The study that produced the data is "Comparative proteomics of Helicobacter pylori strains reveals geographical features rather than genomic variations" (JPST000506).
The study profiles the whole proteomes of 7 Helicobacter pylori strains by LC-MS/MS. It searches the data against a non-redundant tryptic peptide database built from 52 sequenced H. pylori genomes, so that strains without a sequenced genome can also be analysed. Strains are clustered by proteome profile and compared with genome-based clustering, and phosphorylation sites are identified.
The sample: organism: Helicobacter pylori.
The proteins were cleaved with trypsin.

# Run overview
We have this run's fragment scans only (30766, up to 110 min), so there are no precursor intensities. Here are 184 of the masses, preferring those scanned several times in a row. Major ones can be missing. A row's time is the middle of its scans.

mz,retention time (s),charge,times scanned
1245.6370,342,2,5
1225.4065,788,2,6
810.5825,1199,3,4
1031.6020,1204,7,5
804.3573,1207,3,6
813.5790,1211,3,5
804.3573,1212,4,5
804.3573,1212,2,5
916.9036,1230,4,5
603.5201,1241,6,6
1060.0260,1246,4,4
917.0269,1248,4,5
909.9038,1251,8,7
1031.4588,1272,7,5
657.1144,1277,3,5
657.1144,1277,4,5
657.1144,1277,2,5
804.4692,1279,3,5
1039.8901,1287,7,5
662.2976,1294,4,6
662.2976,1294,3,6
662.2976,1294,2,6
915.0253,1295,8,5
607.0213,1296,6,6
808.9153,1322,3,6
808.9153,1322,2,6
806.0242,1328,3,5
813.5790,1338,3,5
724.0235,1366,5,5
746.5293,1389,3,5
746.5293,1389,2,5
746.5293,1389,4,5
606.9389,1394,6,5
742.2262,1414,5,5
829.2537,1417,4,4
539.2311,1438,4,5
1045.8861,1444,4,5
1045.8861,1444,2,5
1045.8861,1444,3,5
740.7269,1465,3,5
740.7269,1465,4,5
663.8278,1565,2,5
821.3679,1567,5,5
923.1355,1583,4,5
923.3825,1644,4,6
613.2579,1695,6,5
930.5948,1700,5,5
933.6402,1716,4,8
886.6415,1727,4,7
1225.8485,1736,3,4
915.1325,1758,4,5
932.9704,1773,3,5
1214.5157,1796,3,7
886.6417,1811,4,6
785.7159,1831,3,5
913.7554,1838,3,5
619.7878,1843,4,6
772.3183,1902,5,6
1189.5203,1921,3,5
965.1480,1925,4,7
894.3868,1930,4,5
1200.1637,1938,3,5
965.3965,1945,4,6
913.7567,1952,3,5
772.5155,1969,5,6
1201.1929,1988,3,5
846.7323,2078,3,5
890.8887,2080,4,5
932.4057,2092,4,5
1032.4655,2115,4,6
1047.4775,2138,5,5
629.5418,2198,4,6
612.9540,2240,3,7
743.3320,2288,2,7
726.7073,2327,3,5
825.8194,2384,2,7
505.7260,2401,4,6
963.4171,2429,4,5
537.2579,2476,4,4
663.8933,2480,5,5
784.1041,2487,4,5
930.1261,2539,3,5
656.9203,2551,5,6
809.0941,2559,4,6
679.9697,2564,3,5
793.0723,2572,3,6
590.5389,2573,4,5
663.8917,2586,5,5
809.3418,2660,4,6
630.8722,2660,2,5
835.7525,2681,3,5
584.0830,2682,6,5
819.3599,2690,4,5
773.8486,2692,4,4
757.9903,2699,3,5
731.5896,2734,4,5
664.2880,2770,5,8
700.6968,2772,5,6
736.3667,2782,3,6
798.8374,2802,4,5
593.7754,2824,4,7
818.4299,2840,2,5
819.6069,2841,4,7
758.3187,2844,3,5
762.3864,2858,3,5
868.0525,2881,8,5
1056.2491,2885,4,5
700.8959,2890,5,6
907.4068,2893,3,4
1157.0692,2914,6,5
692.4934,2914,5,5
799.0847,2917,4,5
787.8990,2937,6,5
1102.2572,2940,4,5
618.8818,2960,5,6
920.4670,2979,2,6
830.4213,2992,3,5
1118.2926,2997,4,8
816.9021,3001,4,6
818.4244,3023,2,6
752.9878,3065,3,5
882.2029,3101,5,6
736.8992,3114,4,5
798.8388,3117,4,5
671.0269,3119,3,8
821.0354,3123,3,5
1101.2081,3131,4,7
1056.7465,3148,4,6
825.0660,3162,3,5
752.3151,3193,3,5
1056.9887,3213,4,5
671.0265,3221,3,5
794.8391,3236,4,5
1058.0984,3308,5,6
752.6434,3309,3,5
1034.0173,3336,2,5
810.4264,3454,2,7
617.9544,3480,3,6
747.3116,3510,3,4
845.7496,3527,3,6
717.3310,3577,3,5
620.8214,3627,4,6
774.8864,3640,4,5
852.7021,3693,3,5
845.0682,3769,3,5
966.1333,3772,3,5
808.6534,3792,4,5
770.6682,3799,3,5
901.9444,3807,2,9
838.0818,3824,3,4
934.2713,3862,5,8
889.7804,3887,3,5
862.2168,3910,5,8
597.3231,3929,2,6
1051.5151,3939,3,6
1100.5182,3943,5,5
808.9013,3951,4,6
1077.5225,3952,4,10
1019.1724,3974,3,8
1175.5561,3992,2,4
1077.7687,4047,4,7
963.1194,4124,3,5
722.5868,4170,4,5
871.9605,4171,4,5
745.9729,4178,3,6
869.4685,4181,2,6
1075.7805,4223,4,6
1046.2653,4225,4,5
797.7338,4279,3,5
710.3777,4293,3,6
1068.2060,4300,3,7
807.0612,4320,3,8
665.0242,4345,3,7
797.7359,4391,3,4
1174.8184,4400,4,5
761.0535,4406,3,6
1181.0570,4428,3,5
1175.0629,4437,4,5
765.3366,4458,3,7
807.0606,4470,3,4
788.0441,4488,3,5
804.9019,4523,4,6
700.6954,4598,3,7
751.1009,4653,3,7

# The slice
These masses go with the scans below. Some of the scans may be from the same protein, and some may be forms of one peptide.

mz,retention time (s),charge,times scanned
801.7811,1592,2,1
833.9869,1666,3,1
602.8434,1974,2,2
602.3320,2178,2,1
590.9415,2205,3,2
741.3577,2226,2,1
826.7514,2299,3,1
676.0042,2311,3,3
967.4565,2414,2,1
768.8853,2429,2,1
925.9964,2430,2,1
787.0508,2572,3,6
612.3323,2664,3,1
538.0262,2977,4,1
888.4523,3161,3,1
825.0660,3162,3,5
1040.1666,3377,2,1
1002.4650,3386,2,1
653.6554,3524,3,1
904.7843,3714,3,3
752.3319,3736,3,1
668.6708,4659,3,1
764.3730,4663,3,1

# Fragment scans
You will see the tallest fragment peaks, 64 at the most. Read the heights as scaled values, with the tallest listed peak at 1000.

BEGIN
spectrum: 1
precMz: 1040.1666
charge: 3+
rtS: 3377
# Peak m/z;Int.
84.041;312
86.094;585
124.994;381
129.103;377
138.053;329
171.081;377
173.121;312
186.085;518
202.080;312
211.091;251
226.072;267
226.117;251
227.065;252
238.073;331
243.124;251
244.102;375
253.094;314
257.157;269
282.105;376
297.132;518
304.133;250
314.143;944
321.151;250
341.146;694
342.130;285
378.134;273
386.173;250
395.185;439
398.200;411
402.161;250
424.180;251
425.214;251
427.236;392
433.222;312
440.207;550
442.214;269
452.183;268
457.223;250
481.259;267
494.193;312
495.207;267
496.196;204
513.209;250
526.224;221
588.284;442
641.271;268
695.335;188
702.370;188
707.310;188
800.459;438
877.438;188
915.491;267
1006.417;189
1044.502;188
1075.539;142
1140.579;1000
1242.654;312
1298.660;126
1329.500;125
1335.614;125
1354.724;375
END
Shortlist:
* NAGDEYNIEN(+0.98)GQTGSVILTPQDVIYSYR via the M+1 peak - 0.40
* NAGDEYNIENGQTGSVILTPQDVIYSYR via the M+2 peak - 0.10
Identified fragments (top candidate):
m/z 86.09: L/I immonium
m/z 186.09: b2+
m/z 321.15: y2-NH3+
m/z 425.21: y3+
m/z 588.28: y4+
m/z 1006.42: b9+
m/z 1140.58: y9+
m/z 1354.72: y11+

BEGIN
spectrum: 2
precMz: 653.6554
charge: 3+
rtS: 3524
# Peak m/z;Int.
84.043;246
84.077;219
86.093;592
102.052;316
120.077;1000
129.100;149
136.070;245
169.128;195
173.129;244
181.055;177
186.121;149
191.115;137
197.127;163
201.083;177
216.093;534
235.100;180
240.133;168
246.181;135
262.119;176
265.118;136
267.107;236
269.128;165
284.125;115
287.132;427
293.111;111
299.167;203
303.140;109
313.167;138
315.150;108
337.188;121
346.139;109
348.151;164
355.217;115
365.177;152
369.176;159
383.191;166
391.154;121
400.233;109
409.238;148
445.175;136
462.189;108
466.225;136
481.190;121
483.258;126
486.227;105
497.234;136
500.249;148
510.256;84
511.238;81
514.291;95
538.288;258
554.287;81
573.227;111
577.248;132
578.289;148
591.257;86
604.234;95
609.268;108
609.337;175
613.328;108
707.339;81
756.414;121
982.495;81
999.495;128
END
Shortlist:
* SQALNVEAFENFAEYVK - 0.90
Identified fragments:
m/z 84.04: E-H2O immonium
m/z 246.18: y2+
m/z 269.13: b3-H2O+
m/z 287.13: b3+
m/z 383.19: b4-NH3+
m/z 409.24: y3+
m/z 497.23: b5-NH3+
m/z 500.25: y8++
m/z 538.29: y4+
m/z 613.33: b6+
m/z 999.50: y8+

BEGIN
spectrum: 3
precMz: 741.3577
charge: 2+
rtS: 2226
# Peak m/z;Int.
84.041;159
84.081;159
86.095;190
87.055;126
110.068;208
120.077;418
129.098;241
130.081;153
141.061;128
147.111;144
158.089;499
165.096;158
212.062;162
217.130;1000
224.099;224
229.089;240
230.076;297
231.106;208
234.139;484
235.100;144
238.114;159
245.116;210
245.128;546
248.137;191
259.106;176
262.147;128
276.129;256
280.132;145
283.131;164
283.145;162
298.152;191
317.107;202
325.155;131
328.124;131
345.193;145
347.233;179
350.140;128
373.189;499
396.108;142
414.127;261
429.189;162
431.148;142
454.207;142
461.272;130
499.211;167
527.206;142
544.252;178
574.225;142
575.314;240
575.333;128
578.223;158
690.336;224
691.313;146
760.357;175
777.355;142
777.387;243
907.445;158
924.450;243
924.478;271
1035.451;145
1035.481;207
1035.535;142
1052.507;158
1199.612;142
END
Shortlist:
* NAPFQFSDNNLSK - 0.99
Identified fragments:
m/z 84.08: K-NH3 immonium
m/z 86.10: L/I immonium
m/z 87.06: a1+
m/z 147.11: y1+
m/z 158.09: a2+
m/z 283.15: b3+
m/z 347.23: y3+
m/z 373.19: int(PFQ)
m/z 454.21: y8-NH3++
m/z 461.27: y4+
m/z 575.31: y5+
m/z 690.34: y6+
m/z 760.36: y7-NH3+
m/z 777.39: y7+
m/z 924.45: y8+
m/z 1035.48: y9-NH3+
m/z 1052.51: y9+

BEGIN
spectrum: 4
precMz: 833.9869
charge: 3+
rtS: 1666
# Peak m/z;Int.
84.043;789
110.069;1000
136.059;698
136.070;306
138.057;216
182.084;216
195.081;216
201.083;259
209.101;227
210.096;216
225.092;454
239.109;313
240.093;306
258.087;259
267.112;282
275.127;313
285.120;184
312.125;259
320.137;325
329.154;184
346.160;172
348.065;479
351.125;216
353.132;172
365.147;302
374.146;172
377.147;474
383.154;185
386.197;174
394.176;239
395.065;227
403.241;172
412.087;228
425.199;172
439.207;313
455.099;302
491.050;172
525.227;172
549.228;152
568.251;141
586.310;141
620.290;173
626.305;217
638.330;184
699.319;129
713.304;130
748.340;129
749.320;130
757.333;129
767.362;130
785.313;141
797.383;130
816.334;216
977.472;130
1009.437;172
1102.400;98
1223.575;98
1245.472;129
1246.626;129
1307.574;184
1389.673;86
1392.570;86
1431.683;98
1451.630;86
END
Shortlist: no reliable match

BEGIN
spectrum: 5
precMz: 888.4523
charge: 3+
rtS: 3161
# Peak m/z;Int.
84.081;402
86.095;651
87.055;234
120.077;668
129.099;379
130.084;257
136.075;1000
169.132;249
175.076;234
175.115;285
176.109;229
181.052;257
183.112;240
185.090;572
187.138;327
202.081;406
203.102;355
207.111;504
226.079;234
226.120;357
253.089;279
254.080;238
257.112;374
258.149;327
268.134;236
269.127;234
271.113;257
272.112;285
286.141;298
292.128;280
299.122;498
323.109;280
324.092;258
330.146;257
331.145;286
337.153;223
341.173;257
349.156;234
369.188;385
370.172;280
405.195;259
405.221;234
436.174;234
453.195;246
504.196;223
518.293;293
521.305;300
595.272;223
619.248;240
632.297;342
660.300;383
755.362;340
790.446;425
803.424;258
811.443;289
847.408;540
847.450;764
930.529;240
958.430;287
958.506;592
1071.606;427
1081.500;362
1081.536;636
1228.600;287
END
Shortlist:
* KGIPVGDSGFIYNSFSFGGNTLTER - 0.60
Identified fragments:
m/z 84.08: K-NH3 immonium
m/z 86.10: L/I immonium
m/z 87.06: N immonium
m/z 136.08: Y immonium
m/z 518.29: y4+
m/z 811.44: b9+
m/z 847.45: y8+
m/z 958.51: b10+
m/z 1071.61: b11+
m/z 1081.54: y10+
m/z 1228.60: y11+

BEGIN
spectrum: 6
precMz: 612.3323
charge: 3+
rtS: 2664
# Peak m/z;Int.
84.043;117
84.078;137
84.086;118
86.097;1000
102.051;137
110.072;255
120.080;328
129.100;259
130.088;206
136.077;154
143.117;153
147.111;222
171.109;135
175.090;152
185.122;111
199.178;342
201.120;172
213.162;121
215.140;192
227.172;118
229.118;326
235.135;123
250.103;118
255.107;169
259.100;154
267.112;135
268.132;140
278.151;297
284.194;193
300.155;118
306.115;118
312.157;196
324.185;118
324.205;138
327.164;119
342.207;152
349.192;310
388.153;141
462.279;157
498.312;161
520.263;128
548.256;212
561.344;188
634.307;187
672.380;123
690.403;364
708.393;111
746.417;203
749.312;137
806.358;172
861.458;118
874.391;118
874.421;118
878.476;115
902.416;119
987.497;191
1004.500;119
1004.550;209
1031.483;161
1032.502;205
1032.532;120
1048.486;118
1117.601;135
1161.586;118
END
Shortlist:
* IIDRFESNGLEVIAMK - 0.99
Identified fragments:
m/z 84.04: E-H2O immonium
m/z 86.10: L/I immonium
m/z 120.08: F immonium
m/z 130.09: y1-NH3+
m/z 147.11: y1+
m/z 199.18: a2+
m/z 227.17: b2+
m/z 278.15: y2+
m/z 300.16: int(GLE)
m/z 342.21: b3+
m/z 349.19: y3+
m/z 462.28: y4+
m/z 498.31: b4+
m/z 561.34: y5+
m/z 672.38: y6-H2O+
m/z 861.46: b7+
m/z 1032.50: b9+

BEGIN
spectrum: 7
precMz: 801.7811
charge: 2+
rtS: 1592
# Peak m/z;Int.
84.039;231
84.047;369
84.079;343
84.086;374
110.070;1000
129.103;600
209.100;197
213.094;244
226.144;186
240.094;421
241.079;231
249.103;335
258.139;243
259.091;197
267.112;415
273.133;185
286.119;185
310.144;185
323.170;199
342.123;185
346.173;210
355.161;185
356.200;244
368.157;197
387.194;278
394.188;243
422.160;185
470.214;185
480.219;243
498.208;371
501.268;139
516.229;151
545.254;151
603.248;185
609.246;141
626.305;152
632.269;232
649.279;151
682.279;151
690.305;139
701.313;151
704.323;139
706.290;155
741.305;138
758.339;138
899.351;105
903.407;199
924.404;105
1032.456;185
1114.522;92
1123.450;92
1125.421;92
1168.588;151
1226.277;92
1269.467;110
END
Shortlist: not identified

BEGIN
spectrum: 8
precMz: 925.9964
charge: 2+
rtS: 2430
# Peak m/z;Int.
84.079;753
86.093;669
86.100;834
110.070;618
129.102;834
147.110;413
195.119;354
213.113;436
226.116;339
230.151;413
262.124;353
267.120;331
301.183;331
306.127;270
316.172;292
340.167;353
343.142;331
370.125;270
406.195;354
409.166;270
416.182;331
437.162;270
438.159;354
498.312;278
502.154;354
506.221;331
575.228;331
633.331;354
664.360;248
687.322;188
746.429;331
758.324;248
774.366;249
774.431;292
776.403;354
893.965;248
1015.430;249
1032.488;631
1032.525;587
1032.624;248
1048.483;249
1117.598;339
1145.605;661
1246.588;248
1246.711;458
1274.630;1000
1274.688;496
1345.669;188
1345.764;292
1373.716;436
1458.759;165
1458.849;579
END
Relative to scan 6, the neutral mass is about 16.00 Da heavier. Shared peaks include scan 6's b4+, b9+ and y1+.
Shortlist:
* IIDRFESNGLEVIAM(+15.99)K - 0.90
Identified fragments:
m/z 86.10: L/I immonium
m/z 129.10: y1-H2O+
m/z 147.11: y1+
m/z 230.15: y2-CH4SO+
m/z 498.31: b4+
m/z 746.43: a6+
m/z 774.43: b6+
m/z 1032.53: b9+
m/z 1145.61: b10+
m/z 1274.63: b11+
m/z 1373.72: b12+

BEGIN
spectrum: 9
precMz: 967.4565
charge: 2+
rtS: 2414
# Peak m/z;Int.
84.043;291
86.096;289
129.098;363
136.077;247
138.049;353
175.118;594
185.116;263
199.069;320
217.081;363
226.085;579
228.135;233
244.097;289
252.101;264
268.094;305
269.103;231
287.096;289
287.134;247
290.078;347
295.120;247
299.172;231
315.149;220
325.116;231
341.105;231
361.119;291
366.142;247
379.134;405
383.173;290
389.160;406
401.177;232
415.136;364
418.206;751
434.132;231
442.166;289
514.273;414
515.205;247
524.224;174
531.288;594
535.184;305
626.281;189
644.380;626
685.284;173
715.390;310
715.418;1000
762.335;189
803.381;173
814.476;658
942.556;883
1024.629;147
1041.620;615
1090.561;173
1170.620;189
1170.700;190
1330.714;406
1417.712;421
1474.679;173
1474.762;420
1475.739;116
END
Shortlist:
* ENDTGSC(+57.02)EVQVALLNER - 0.99
Identified fragments:
m/z 86.10: L/I immonium
m/z 175.12: y1+
m/z 226.09: b2-H2O+
m/z 244.10: b2+
m/z 287.13: y2-NH3+
m/z 299.17: int(QVA)
m/z 341.11: b3-H2O+
m/z 401.18: y3-NH3+
m/z 418.21: y3+
m/z 442.17: b4-H2O+
m/z 531.29: y4+
m/z 644.38: y5+
m/z 715.42: y6+
m/z 814.48: y7+
m/z 1041.62: y9+
m/z 1417.71: y12+

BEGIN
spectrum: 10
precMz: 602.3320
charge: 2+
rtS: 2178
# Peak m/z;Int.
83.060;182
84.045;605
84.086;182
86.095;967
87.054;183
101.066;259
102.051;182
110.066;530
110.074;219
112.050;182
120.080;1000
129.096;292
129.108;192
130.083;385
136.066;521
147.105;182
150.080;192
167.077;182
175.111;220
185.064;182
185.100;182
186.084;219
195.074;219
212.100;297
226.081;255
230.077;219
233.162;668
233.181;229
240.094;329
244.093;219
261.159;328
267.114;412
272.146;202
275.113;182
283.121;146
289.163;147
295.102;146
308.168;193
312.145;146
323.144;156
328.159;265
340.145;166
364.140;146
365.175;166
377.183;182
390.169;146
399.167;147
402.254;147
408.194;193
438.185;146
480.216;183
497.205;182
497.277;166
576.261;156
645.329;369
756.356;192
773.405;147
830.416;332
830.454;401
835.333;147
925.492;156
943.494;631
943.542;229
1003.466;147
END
Shortlist:
* FILGQNELNR - 0.99
Identified fragments:
m/z 84.05: E-H2O immonium
m/z 86.10: L/I immonium
m/z 120.08: F immonium
m/z 233.16: a2+
m/z 261.16: b2+
m/z 289.16: y2+
m/z 402.25: y3+
m/z 645.33: y5+
m/z 756.36: y6-NH3+
m/z 773.41: y6+
m/z 830.42: y7+
m/z 925.49: y8-H2O+
m/z 943.49: y8+

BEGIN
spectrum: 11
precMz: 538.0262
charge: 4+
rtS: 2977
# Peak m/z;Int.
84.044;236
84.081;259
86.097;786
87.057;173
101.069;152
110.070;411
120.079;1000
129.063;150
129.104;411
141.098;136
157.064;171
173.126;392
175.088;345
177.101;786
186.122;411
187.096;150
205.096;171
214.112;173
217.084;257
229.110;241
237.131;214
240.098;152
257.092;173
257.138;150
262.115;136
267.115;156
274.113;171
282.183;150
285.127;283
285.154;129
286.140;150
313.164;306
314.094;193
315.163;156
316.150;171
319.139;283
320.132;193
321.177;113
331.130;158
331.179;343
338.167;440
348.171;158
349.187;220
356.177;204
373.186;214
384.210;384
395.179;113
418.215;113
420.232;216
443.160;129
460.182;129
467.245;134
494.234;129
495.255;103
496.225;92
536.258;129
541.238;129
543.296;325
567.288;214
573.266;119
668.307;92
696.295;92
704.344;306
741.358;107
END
Shortlist:
* GFNVIGVSIDSEQVHYAWK - 0.90
Identified fragments:
m/z 84.04: E-H2O immonium
m/z 84.08: K-NH3 immonium
m/z 86.10: L/I immonium
m/z 110.07: H immonium
m/z 120.08: F immonium
m/z 177.10: a2+
m/z 205.10: b2+
m/z 316.15: int(SID)
m/z 319.14: b3+
m/z 418.22: b4+
m/z 494.23: int(EQVH)
m/z 567.29: y4+
m/z 704.34: y5+

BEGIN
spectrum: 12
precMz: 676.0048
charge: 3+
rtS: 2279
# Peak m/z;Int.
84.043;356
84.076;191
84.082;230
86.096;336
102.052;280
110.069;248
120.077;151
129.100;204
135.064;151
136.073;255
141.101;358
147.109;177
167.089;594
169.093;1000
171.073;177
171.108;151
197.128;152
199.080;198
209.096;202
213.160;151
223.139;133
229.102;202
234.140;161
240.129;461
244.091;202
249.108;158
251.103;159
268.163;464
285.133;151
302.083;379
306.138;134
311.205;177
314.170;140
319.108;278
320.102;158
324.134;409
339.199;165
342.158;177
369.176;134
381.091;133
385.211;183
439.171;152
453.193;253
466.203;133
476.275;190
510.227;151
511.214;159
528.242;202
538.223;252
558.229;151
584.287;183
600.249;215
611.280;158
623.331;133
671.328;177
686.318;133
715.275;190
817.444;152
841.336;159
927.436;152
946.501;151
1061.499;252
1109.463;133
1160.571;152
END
Shortlist:
* APAVLGNNEVDEH(+57.02)FELSK - 0.30
* APAVLGNNEVDE(+57.02)HFELSK - 0.05
Identified fragments (top candidate):
m/z 84.08: K-NH3 immonium
m/z 86.10: L/I immonium
m/z 110.07: H immonium
m/z 141.10: a2+
m/z 339.20: b4+
m/z 476.28: y4+
m/z 623.33: y5+
m/z 1061.50: y8+
m/z 1160.57: y9+

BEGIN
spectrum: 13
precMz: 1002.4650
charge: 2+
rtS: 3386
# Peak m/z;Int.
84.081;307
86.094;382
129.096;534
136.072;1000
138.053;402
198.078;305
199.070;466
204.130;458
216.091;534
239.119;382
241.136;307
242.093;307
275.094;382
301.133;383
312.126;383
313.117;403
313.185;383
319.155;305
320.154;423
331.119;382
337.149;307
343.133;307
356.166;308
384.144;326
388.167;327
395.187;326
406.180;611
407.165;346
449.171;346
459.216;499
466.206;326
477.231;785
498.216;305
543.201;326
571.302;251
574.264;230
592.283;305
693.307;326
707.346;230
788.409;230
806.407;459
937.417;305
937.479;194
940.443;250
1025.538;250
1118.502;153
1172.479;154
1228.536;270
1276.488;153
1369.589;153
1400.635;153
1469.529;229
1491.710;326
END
Shortlist: no reliable match

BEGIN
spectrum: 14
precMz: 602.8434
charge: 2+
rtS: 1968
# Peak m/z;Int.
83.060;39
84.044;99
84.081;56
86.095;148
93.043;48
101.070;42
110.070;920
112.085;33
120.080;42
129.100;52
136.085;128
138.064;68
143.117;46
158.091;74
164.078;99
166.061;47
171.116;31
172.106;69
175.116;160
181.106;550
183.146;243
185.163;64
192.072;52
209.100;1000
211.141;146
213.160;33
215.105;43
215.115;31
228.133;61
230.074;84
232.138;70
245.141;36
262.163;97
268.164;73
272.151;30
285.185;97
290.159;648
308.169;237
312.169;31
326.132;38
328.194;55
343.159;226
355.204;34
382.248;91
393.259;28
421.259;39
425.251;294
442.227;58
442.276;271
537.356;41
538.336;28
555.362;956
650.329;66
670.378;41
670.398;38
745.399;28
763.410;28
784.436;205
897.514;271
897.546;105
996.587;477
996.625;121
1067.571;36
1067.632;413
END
Shortlist:
* HAVINDLPLGR - 0.99
Identified fragments:
m/z 86.10: L/I immonium
m/z 110.07: H immonium
m/z 158.09: y1-NH3+
m/z 175.12: y1+
m/z 181.11: a2+
m/z 185.16: int(VI-CO)
m/z 209.10: b2+
m/z 213.16: int(VI)
m/z 215.12: y2-NH3+
m/z 228.13: int(IN)
m/z 232.14: y2+
m/z 268.16: int(PLG)
m/z 290.16: b3-H2O+
m/z 308.17: b3+
m/z 328.19: y3-NH3+
m/z 343.16: int(IND)
m/z 393.26: a4+
m/z 421.26: b4+
m/z 425.25: y4-NH3+
m/z 442.23: int(VIND)
m/z 442.28: y4+
m/z 538.34: y5-NH3+
m/z 555.36: y5+
m/z 650.33: b6+
m/z 670.38: y6+
m/z 745.40: b7-H2O+
m/z 763.41: b7+
m/z 784.44: y7+
m/z 897.51: y8+
m/z 996.59: y9+
m/z 1067.63: y10+

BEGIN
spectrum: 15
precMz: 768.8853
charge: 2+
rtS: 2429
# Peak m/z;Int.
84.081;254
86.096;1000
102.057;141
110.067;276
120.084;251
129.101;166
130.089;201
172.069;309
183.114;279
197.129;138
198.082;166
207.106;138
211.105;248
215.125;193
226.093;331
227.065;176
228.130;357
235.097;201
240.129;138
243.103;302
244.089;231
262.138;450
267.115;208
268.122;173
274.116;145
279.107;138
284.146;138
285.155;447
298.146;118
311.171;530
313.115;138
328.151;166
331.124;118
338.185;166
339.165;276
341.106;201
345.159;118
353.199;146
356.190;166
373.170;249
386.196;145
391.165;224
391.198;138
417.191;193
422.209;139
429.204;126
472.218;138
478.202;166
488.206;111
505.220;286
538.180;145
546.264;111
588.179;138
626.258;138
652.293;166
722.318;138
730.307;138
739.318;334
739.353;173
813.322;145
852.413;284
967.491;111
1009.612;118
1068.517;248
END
Shortlist:
* LNGAITDLSFNEDK - 0.99
Identified fragments:
m/z 84.08: K-NH3 immonium
m/z 86.10: L/I immonium
m/z 129.10: y1-H2O+
m/z 211.11: b2-NH3+
m/z 228.13: b2+
m/z 262.14: y2+
m/z 268.12: b3-NH3+
m/z 285.16: b3+
m/z 338.19: b4-H2O+
m/z 339.17: b4-NH3+
m/z 356.19: b4+
m/z 373.17: y3-H2O+
m/z 488.21: y4-NH3+
m/z 505.22: y4+
m/z 652.29: y5+
m/z 739.32: y6+
m/z 852.41: y7+

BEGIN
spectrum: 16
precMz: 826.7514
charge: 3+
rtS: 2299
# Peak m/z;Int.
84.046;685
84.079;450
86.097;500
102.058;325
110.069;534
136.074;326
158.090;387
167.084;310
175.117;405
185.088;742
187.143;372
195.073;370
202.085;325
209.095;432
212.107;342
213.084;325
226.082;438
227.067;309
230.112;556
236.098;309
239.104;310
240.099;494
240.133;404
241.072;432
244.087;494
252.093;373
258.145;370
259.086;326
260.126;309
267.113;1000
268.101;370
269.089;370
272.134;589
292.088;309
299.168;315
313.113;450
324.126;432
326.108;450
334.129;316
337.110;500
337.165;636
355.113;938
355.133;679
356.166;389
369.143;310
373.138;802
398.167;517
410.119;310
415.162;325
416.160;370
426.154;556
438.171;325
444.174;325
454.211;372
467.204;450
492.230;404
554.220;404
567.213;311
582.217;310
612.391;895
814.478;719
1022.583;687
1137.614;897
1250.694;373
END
Shortlist:
* EENAIQQENATIDAHTTPLINR - 0.90
Identified fragments:
m/z 84.05: E-H2O immonium
m/z 86.10: L/I immonium
m/z 110.07: H immonium
m/z 158.09: y1-NH3+
m/z 175.12: y1+
m/z 272.13: y2-NH3+
m/z 355.13: b3-H2O+
m/z 373.14: b3+
m/z 444.17: b4+
m/z 612.39: y5+
m/z 814.48: y7+
m/z 1022.58: y9+
m/z 1137.61: y10+
m/z 1250.69: y11+

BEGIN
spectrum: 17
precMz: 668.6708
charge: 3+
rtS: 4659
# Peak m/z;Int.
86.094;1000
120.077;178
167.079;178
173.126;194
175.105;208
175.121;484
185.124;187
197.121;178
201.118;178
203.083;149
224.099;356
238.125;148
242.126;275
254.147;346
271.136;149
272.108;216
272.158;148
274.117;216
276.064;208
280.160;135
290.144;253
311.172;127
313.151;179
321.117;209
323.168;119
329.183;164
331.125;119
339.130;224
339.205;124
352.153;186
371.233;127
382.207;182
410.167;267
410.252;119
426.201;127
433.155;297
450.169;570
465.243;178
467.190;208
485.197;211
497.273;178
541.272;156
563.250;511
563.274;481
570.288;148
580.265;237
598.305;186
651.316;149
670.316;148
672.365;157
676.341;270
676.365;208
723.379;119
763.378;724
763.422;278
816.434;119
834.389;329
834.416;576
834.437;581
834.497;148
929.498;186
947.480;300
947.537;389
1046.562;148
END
Shortlist:
* DGPSAGIAMASVIASILC(+57.02)DR - 0.99
Identified fragments:
m/z 86.09: L/I immonium
m/z 175.12: y1+
m/z 203.08: int(AM)
m/z 254.15: int(IAS-H2O)
m/z 272.16: int(IAS)
m/z 276.06: int(C(+57.02)D)
m/z 290.14: y2+
m/z 313.15: int(GPSA)
m/z 329.18: int(SAGI)
m/z 339.13: b4-H2O+
m/z 410.17: b5-H2O+
m/z 433.16: y3-NH3+
m/z 450.17: y3+
m/z 465.24: y8-H2O++
m/z 467.19: b6-H2O+
m/z 485.20: b6+
m/z 497.27: int(PSAGIA)
m/z 563.25: y4+
m/z 580.27: b7-H2O+
m/z 651.32: b8-H2O+
m/z 676.34: y5+
m/z 763.38: y6+
m/z 834.42: y7+
m/z 929.50: y8-H2O+
m/z 947.48: y8+
m/z 1046.56: y9+

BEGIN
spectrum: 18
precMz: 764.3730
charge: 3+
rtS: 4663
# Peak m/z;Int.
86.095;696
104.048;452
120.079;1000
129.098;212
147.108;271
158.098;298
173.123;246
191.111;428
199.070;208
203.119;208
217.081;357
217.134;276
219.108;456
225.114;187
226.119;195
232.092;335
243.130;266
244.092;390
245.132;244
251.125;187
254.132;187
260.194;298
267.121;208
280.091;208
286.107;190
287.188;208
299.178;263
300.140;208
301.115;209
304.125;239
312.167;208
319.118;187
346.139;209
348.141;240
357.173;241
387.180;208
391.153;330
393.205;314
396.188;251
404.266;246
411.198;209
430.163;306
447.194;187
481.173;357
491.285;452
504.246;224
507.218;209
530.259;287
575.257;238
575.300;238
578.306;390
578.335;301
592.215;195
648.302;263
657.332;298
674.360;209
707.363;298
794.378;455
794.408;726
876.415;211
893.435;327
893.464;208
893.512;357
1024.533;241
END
Shortlist:
* AFENLVSDMFLMVSESSGSIK - 0.90
Identified fragments:
m/z 86.10: L/I immonium
m/z 120.08: F immonium
m/z 260.19: y2+
m/z 447.19: int(MVSE)
m/z 491.29: y5+
m/z 504.25: y10-NH3++
m/z 578.31: y6+
m/z 657.33: b6-NH3+
m/z 674.36: b6+
m/z 707.36: y7+
m/z 794.38: y8+
m/z 876.42: b8+
m/z 893.46: y9+

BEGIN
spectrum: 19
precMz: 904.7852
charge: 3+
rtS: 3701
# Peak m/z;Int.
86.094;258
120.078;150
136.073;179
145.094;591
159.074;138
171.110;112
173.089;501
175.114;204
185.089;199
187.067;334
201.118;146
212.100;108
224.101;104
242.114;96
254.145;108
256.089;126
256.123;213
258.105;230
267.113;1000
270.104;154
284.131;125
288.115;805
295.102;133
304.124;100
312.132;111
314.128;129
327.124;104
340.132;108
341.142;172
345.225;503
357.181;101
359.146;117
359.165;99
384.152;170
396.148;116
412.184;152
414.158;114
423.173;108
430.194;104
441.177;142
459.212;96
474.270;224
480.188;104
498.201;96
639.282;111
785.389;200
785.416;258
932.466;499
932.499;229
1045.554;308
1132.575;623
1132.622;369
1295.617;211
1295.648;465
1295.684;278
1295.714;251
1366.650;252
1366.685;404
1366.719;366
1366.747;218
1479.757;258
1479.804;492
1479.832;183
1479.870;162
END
Shortlist:
* EVNSGSATLKDAVNEALRDWASSYK via the M+1 peak - 0.35
Identified fragments:
m/z 86.09: L/I immonium
m/z 412.18: b4-H2O+
m/z 430.19: b4+
m/z 1132.58: y21-H2O++

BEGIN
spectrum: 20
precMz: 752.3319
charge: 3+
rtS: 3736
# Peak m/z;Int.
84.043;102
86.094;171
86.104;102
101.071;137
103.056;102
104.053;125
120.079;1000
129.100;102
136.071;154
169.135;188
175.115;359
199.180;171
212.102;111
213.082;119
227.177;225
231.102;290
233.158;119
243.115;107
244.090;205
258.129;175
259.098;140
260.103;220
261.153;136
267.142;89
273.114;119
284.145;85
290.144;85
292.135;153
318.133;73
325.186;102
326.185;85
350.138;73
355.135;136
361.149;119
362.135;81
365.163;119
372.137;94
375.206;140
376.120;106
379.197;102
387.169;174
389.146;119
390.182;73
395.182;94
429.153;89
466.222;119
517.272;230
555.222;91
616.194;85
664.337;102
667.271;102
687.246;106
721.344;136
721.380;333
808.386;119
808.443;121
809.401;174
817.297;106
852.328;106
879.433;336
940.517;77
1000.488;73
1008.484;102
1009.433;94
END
Shortlist:
* MQENYDAFFTEASGFLNDR - 0.99
Identified fragments:
m/z 84.04: E-H2O immonium
m/z 86.09: L/I immonium
m/z 101.07: Q immonium
m/z 104.05: M immonium
m/z 120.08: F immonium
m/z 175.12: y1+
m/z 260.10: b2+
m/z 273.11: y2-NH3+
m/z 290.14: y2+
m/z 361.15: a3+
m/z 387.17: y3-NH3+
m/z 389.15: b3+
m/z 517.27: y4+
m/z 664.34: y5+
m/z 721.34: y6+
m/z 808.39: y7+
m/z 852.33: b7+
m/z 879.43: y8+
m/z 1008.48: y9+

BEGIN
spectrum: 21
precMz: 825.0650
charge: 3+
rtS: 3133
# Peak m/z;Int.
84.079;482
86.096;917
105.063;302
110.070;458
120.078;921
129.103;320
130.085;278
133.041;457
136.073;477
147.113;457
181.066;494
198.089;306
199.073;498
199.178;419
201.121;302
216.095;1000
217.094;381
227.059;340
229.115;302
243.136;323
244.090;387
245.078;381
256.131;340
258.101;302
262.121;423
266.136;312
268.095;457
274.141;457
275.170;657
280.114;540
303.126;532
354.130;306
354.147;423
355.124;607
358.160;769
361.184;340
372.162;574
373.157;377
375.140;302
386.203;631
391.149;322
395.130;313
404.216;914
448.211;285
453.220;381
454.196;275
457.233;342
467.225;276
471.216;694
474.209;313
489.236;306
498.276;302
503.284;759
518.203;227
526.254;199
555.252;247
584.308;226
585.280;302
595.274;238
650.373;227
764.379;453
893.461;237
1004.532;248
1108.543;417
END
Shortlist:
* SQSSVIIEDVC(+57.02)FSQENFVEGAK - 0.90
Identified fragments:
m/z 86.10: L/I immonium
m/z 129.10: y1-H2O+
m/z 130.09: y1-NH3+
m/z 133.04: C(cam) immonium
m/z 147.11: y1+
m/z 198.09: b2-H2O+
m/z 199.07: b2-NH3+
m/z 201.12: y2-NH3+
m/z 216.10: b2+
m/z 243.14: y5-H2O++
m/z 256.13: int(SSV-H2O)
m/z 274.14: int(SSV)
m/z 275.17: y3+
m/z 303.13: b3+
m/z 358.16: int(IED)
m/z 361.18: int(NFV)
m/z 386.20: y4-H2O+
m/z 404.22: y4+
m/z 471.22: b5-H2O+
m/z 489.24: b5+
m/z 503.28: y5+
m/z 584.31: b6-H2O+
m/z 585.28: b6-NH3+
m/z 764.38: y7+
m/z 1108.54: y10+

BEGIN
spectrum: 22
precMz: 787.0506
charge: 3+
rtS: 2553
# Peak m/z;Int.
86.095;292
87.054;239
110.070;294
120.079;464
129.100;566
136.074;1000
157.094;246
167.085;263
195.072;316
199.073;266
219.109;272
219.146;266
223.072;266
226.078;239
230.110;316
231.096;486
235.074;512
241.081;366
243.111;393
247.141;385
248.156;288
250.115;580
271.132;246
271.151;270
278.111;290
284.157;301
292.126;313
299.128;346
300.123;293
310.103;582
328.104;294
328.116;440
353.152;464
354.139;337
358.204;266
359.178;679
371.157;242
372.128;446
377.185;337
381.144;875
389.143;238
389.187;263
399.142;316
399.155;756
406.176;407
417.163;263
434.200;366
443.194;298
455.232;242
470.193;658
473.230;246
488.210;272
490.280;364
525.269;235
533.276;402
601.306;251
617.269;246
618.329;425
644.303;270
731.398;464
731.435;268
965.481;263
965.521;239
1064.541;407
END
Shortlist:
* EESAAFVGVNYQVSM(+15.99)IQNQTK - 0.90
Identified fragments:
m/z 86.10: L/I immonium
m/z 87.05: N immonium
m/z 120.08: F immonium
m/z 136.07: Y immonium
m/z 231.10: a2+
m/z 241.08: b2-H2O+
m/z 248.16: y2+
m/z 328.12: b3-H2O+
m/z 358.20: y3-H2O+
m/z 377.19: int(VNY)
m/z 389.19: int(M(+15.99)IQ)
m/z 399.16: b4-H2O+
m/z 406.18: int(NYQ)
m/z 417.16: b4+
m/z 470.19: b5-H2O+
m/z 473.23: y4-NH3+
m/z 601.31: y5-NH3+
m/z 618.33: y5+
m/z 731.40: y6+
m/z 965.48: y8+
m/z 1064.54: y9+

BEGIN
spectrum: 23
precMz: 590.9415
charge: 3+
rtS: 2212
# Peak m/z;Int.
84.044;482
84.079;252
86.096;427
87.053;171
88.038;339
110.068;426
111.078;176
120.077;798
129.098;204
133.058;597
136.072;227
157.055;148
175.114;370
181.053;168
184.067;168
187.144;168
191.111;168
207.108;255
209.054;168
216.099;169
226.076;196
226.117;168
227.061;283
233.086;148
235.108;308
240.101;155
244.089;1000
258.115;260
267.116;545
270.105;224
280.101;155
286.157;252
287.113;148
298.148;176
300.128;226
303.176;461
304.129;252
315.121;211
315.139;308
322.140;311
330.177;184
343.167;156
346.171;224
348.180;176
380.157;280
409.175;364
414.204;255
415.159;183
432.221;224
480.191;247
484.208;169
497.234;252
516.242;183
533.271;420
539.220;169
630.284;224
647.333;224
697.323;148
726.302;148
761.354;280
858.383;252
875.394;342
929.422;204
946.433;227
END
Shortlist:
* DQAYSLFANNNTEQR - 0.99
Identified fragments:
m/z 84.04: E-H2O immonium
m/z 86.10: L/I immonium
m/z 88.04: a1+
m/z 216.10: a2+
m/z 244.09: b2+
m/z 300.13: int(ANN)
m/z 303.18: y2+
m/z 304.13: int(AYS-H2O)
m/z 322.14: int(AYS)
m/z 414.20: y3-H2O+
m/z 432.22: y3+
m/z 516.24: y4-NH3+
m/z 533.27: y4+
m/z 630.28: y5-NH3+
m/z 761.35: y6+
m/z 858.38: y7-NH3+
m/z 875.39: y7+
m/z 929.42: y8-NH3+
m/z 946.43: y8+

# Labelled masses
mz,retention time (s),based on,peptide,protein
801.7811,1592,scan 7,unassigned,-
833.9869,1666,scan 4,unassigned,-
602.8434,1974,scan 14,HAVINDLPLGR,ahpC
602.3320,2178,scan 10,FILGQNELNR,bamD
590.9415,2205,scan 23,DQAYSLFANNNTEQR,lon
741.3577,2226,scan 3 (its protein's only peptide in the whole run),NAPFQFSDNNLSK,Outer membrane beta-barrel protein (A0AAW9KFN2) (rests on one peptide)
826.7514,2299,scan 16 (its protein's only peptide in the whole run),EENAIQQENATIDAHTTPLINR,Lipoprotein (A0A1A9H494) (rests on one peptide)
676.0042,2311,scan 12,APAVLGNNEVDEH(+57.02)FELSK (only a guess),"ahpC, if the peptide is right"
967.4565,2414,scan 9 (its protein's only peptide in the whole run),ENDTGSC(+57.02)EVQVALLNER,rpsO (rests on one peptide)
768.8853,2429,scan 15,LNGAITDLSFNEDK,Disulfide bond formation protein B (A0A2T6VQ34)
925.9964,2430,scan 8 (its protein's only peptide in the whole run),IIDRFESNGLEVIAM(+15.99)K,ndk (rests on one peptide)
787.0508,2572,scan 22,EESAAFVGVNYQVSM(+15.99)IQNQTK,horJ
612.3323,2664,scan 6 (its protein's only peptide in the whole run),IIDRFESNGLEVIAMK,ndk (rests on one peptide)
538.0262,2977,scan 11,GFNVIGVSIDSEQVHYAWK,a variant or close relative of ahpC
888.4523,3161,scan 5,KGIPVGDSGFIYNSFSFGGNTLTER (uncertain),"a variant or close relative of horJ, if the peptide is right"
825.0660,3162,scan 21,SQSSVIIEDVC(+57.02)FSQENFVEGAK,D-lactate dehydrogenase (cytochrome) (A0A7K1P0Q3)
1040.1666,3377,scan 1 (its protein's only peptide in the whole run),NAGDEYNIEN(+0.98)GQTGSVILTPQDVIYSYR via the M+1 peak (only a guess),"Outer membrane beta-barrel protein (A0AAW9KFN2), if the peptide is right (rests on one peptide)"
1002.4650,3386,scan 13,unassigned,-
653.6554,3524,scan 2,SQALNVEAFENFAEYVK,HP_1037
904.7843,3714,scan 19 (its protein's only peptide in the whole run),EVNSGSATLKDAVNEALRDWASSYK via the M+1 peak (only a guess),"trpB, if the peptide is right (rests on one peptide)"
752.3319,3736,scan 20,MQENYDAFFTEASGFLNDR,a variant or close relative of D-lactate dehydrogenase (cytochrome) (A0A7K1P0Q3)
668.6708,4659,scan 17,DGPSAGIAMASVIASILC(+57.02)DR,a variant or close relative of lon
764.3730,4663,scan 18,AFENLVSDMFLMVSESSGSIK,D-lactate dehydrogenase (cytochrome) (A0A7K1P0Q3)

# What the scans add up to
- Scans 11 and 14: 2 peptides of Alkyl hydroperoxide reductase C (ahpC, P21762) or of its close relatives. Scan 12 may belong here too.
- Scans 17 and 23: 2 peptides of Lon protease (lon, P55995) or of its close relatives.
- Scans 18, 20 and 21: 3 peptides of D-lactate dehydrogenase (cytochrome) (F7218_04045, A0A7K1P0Q3) or of its close relatives.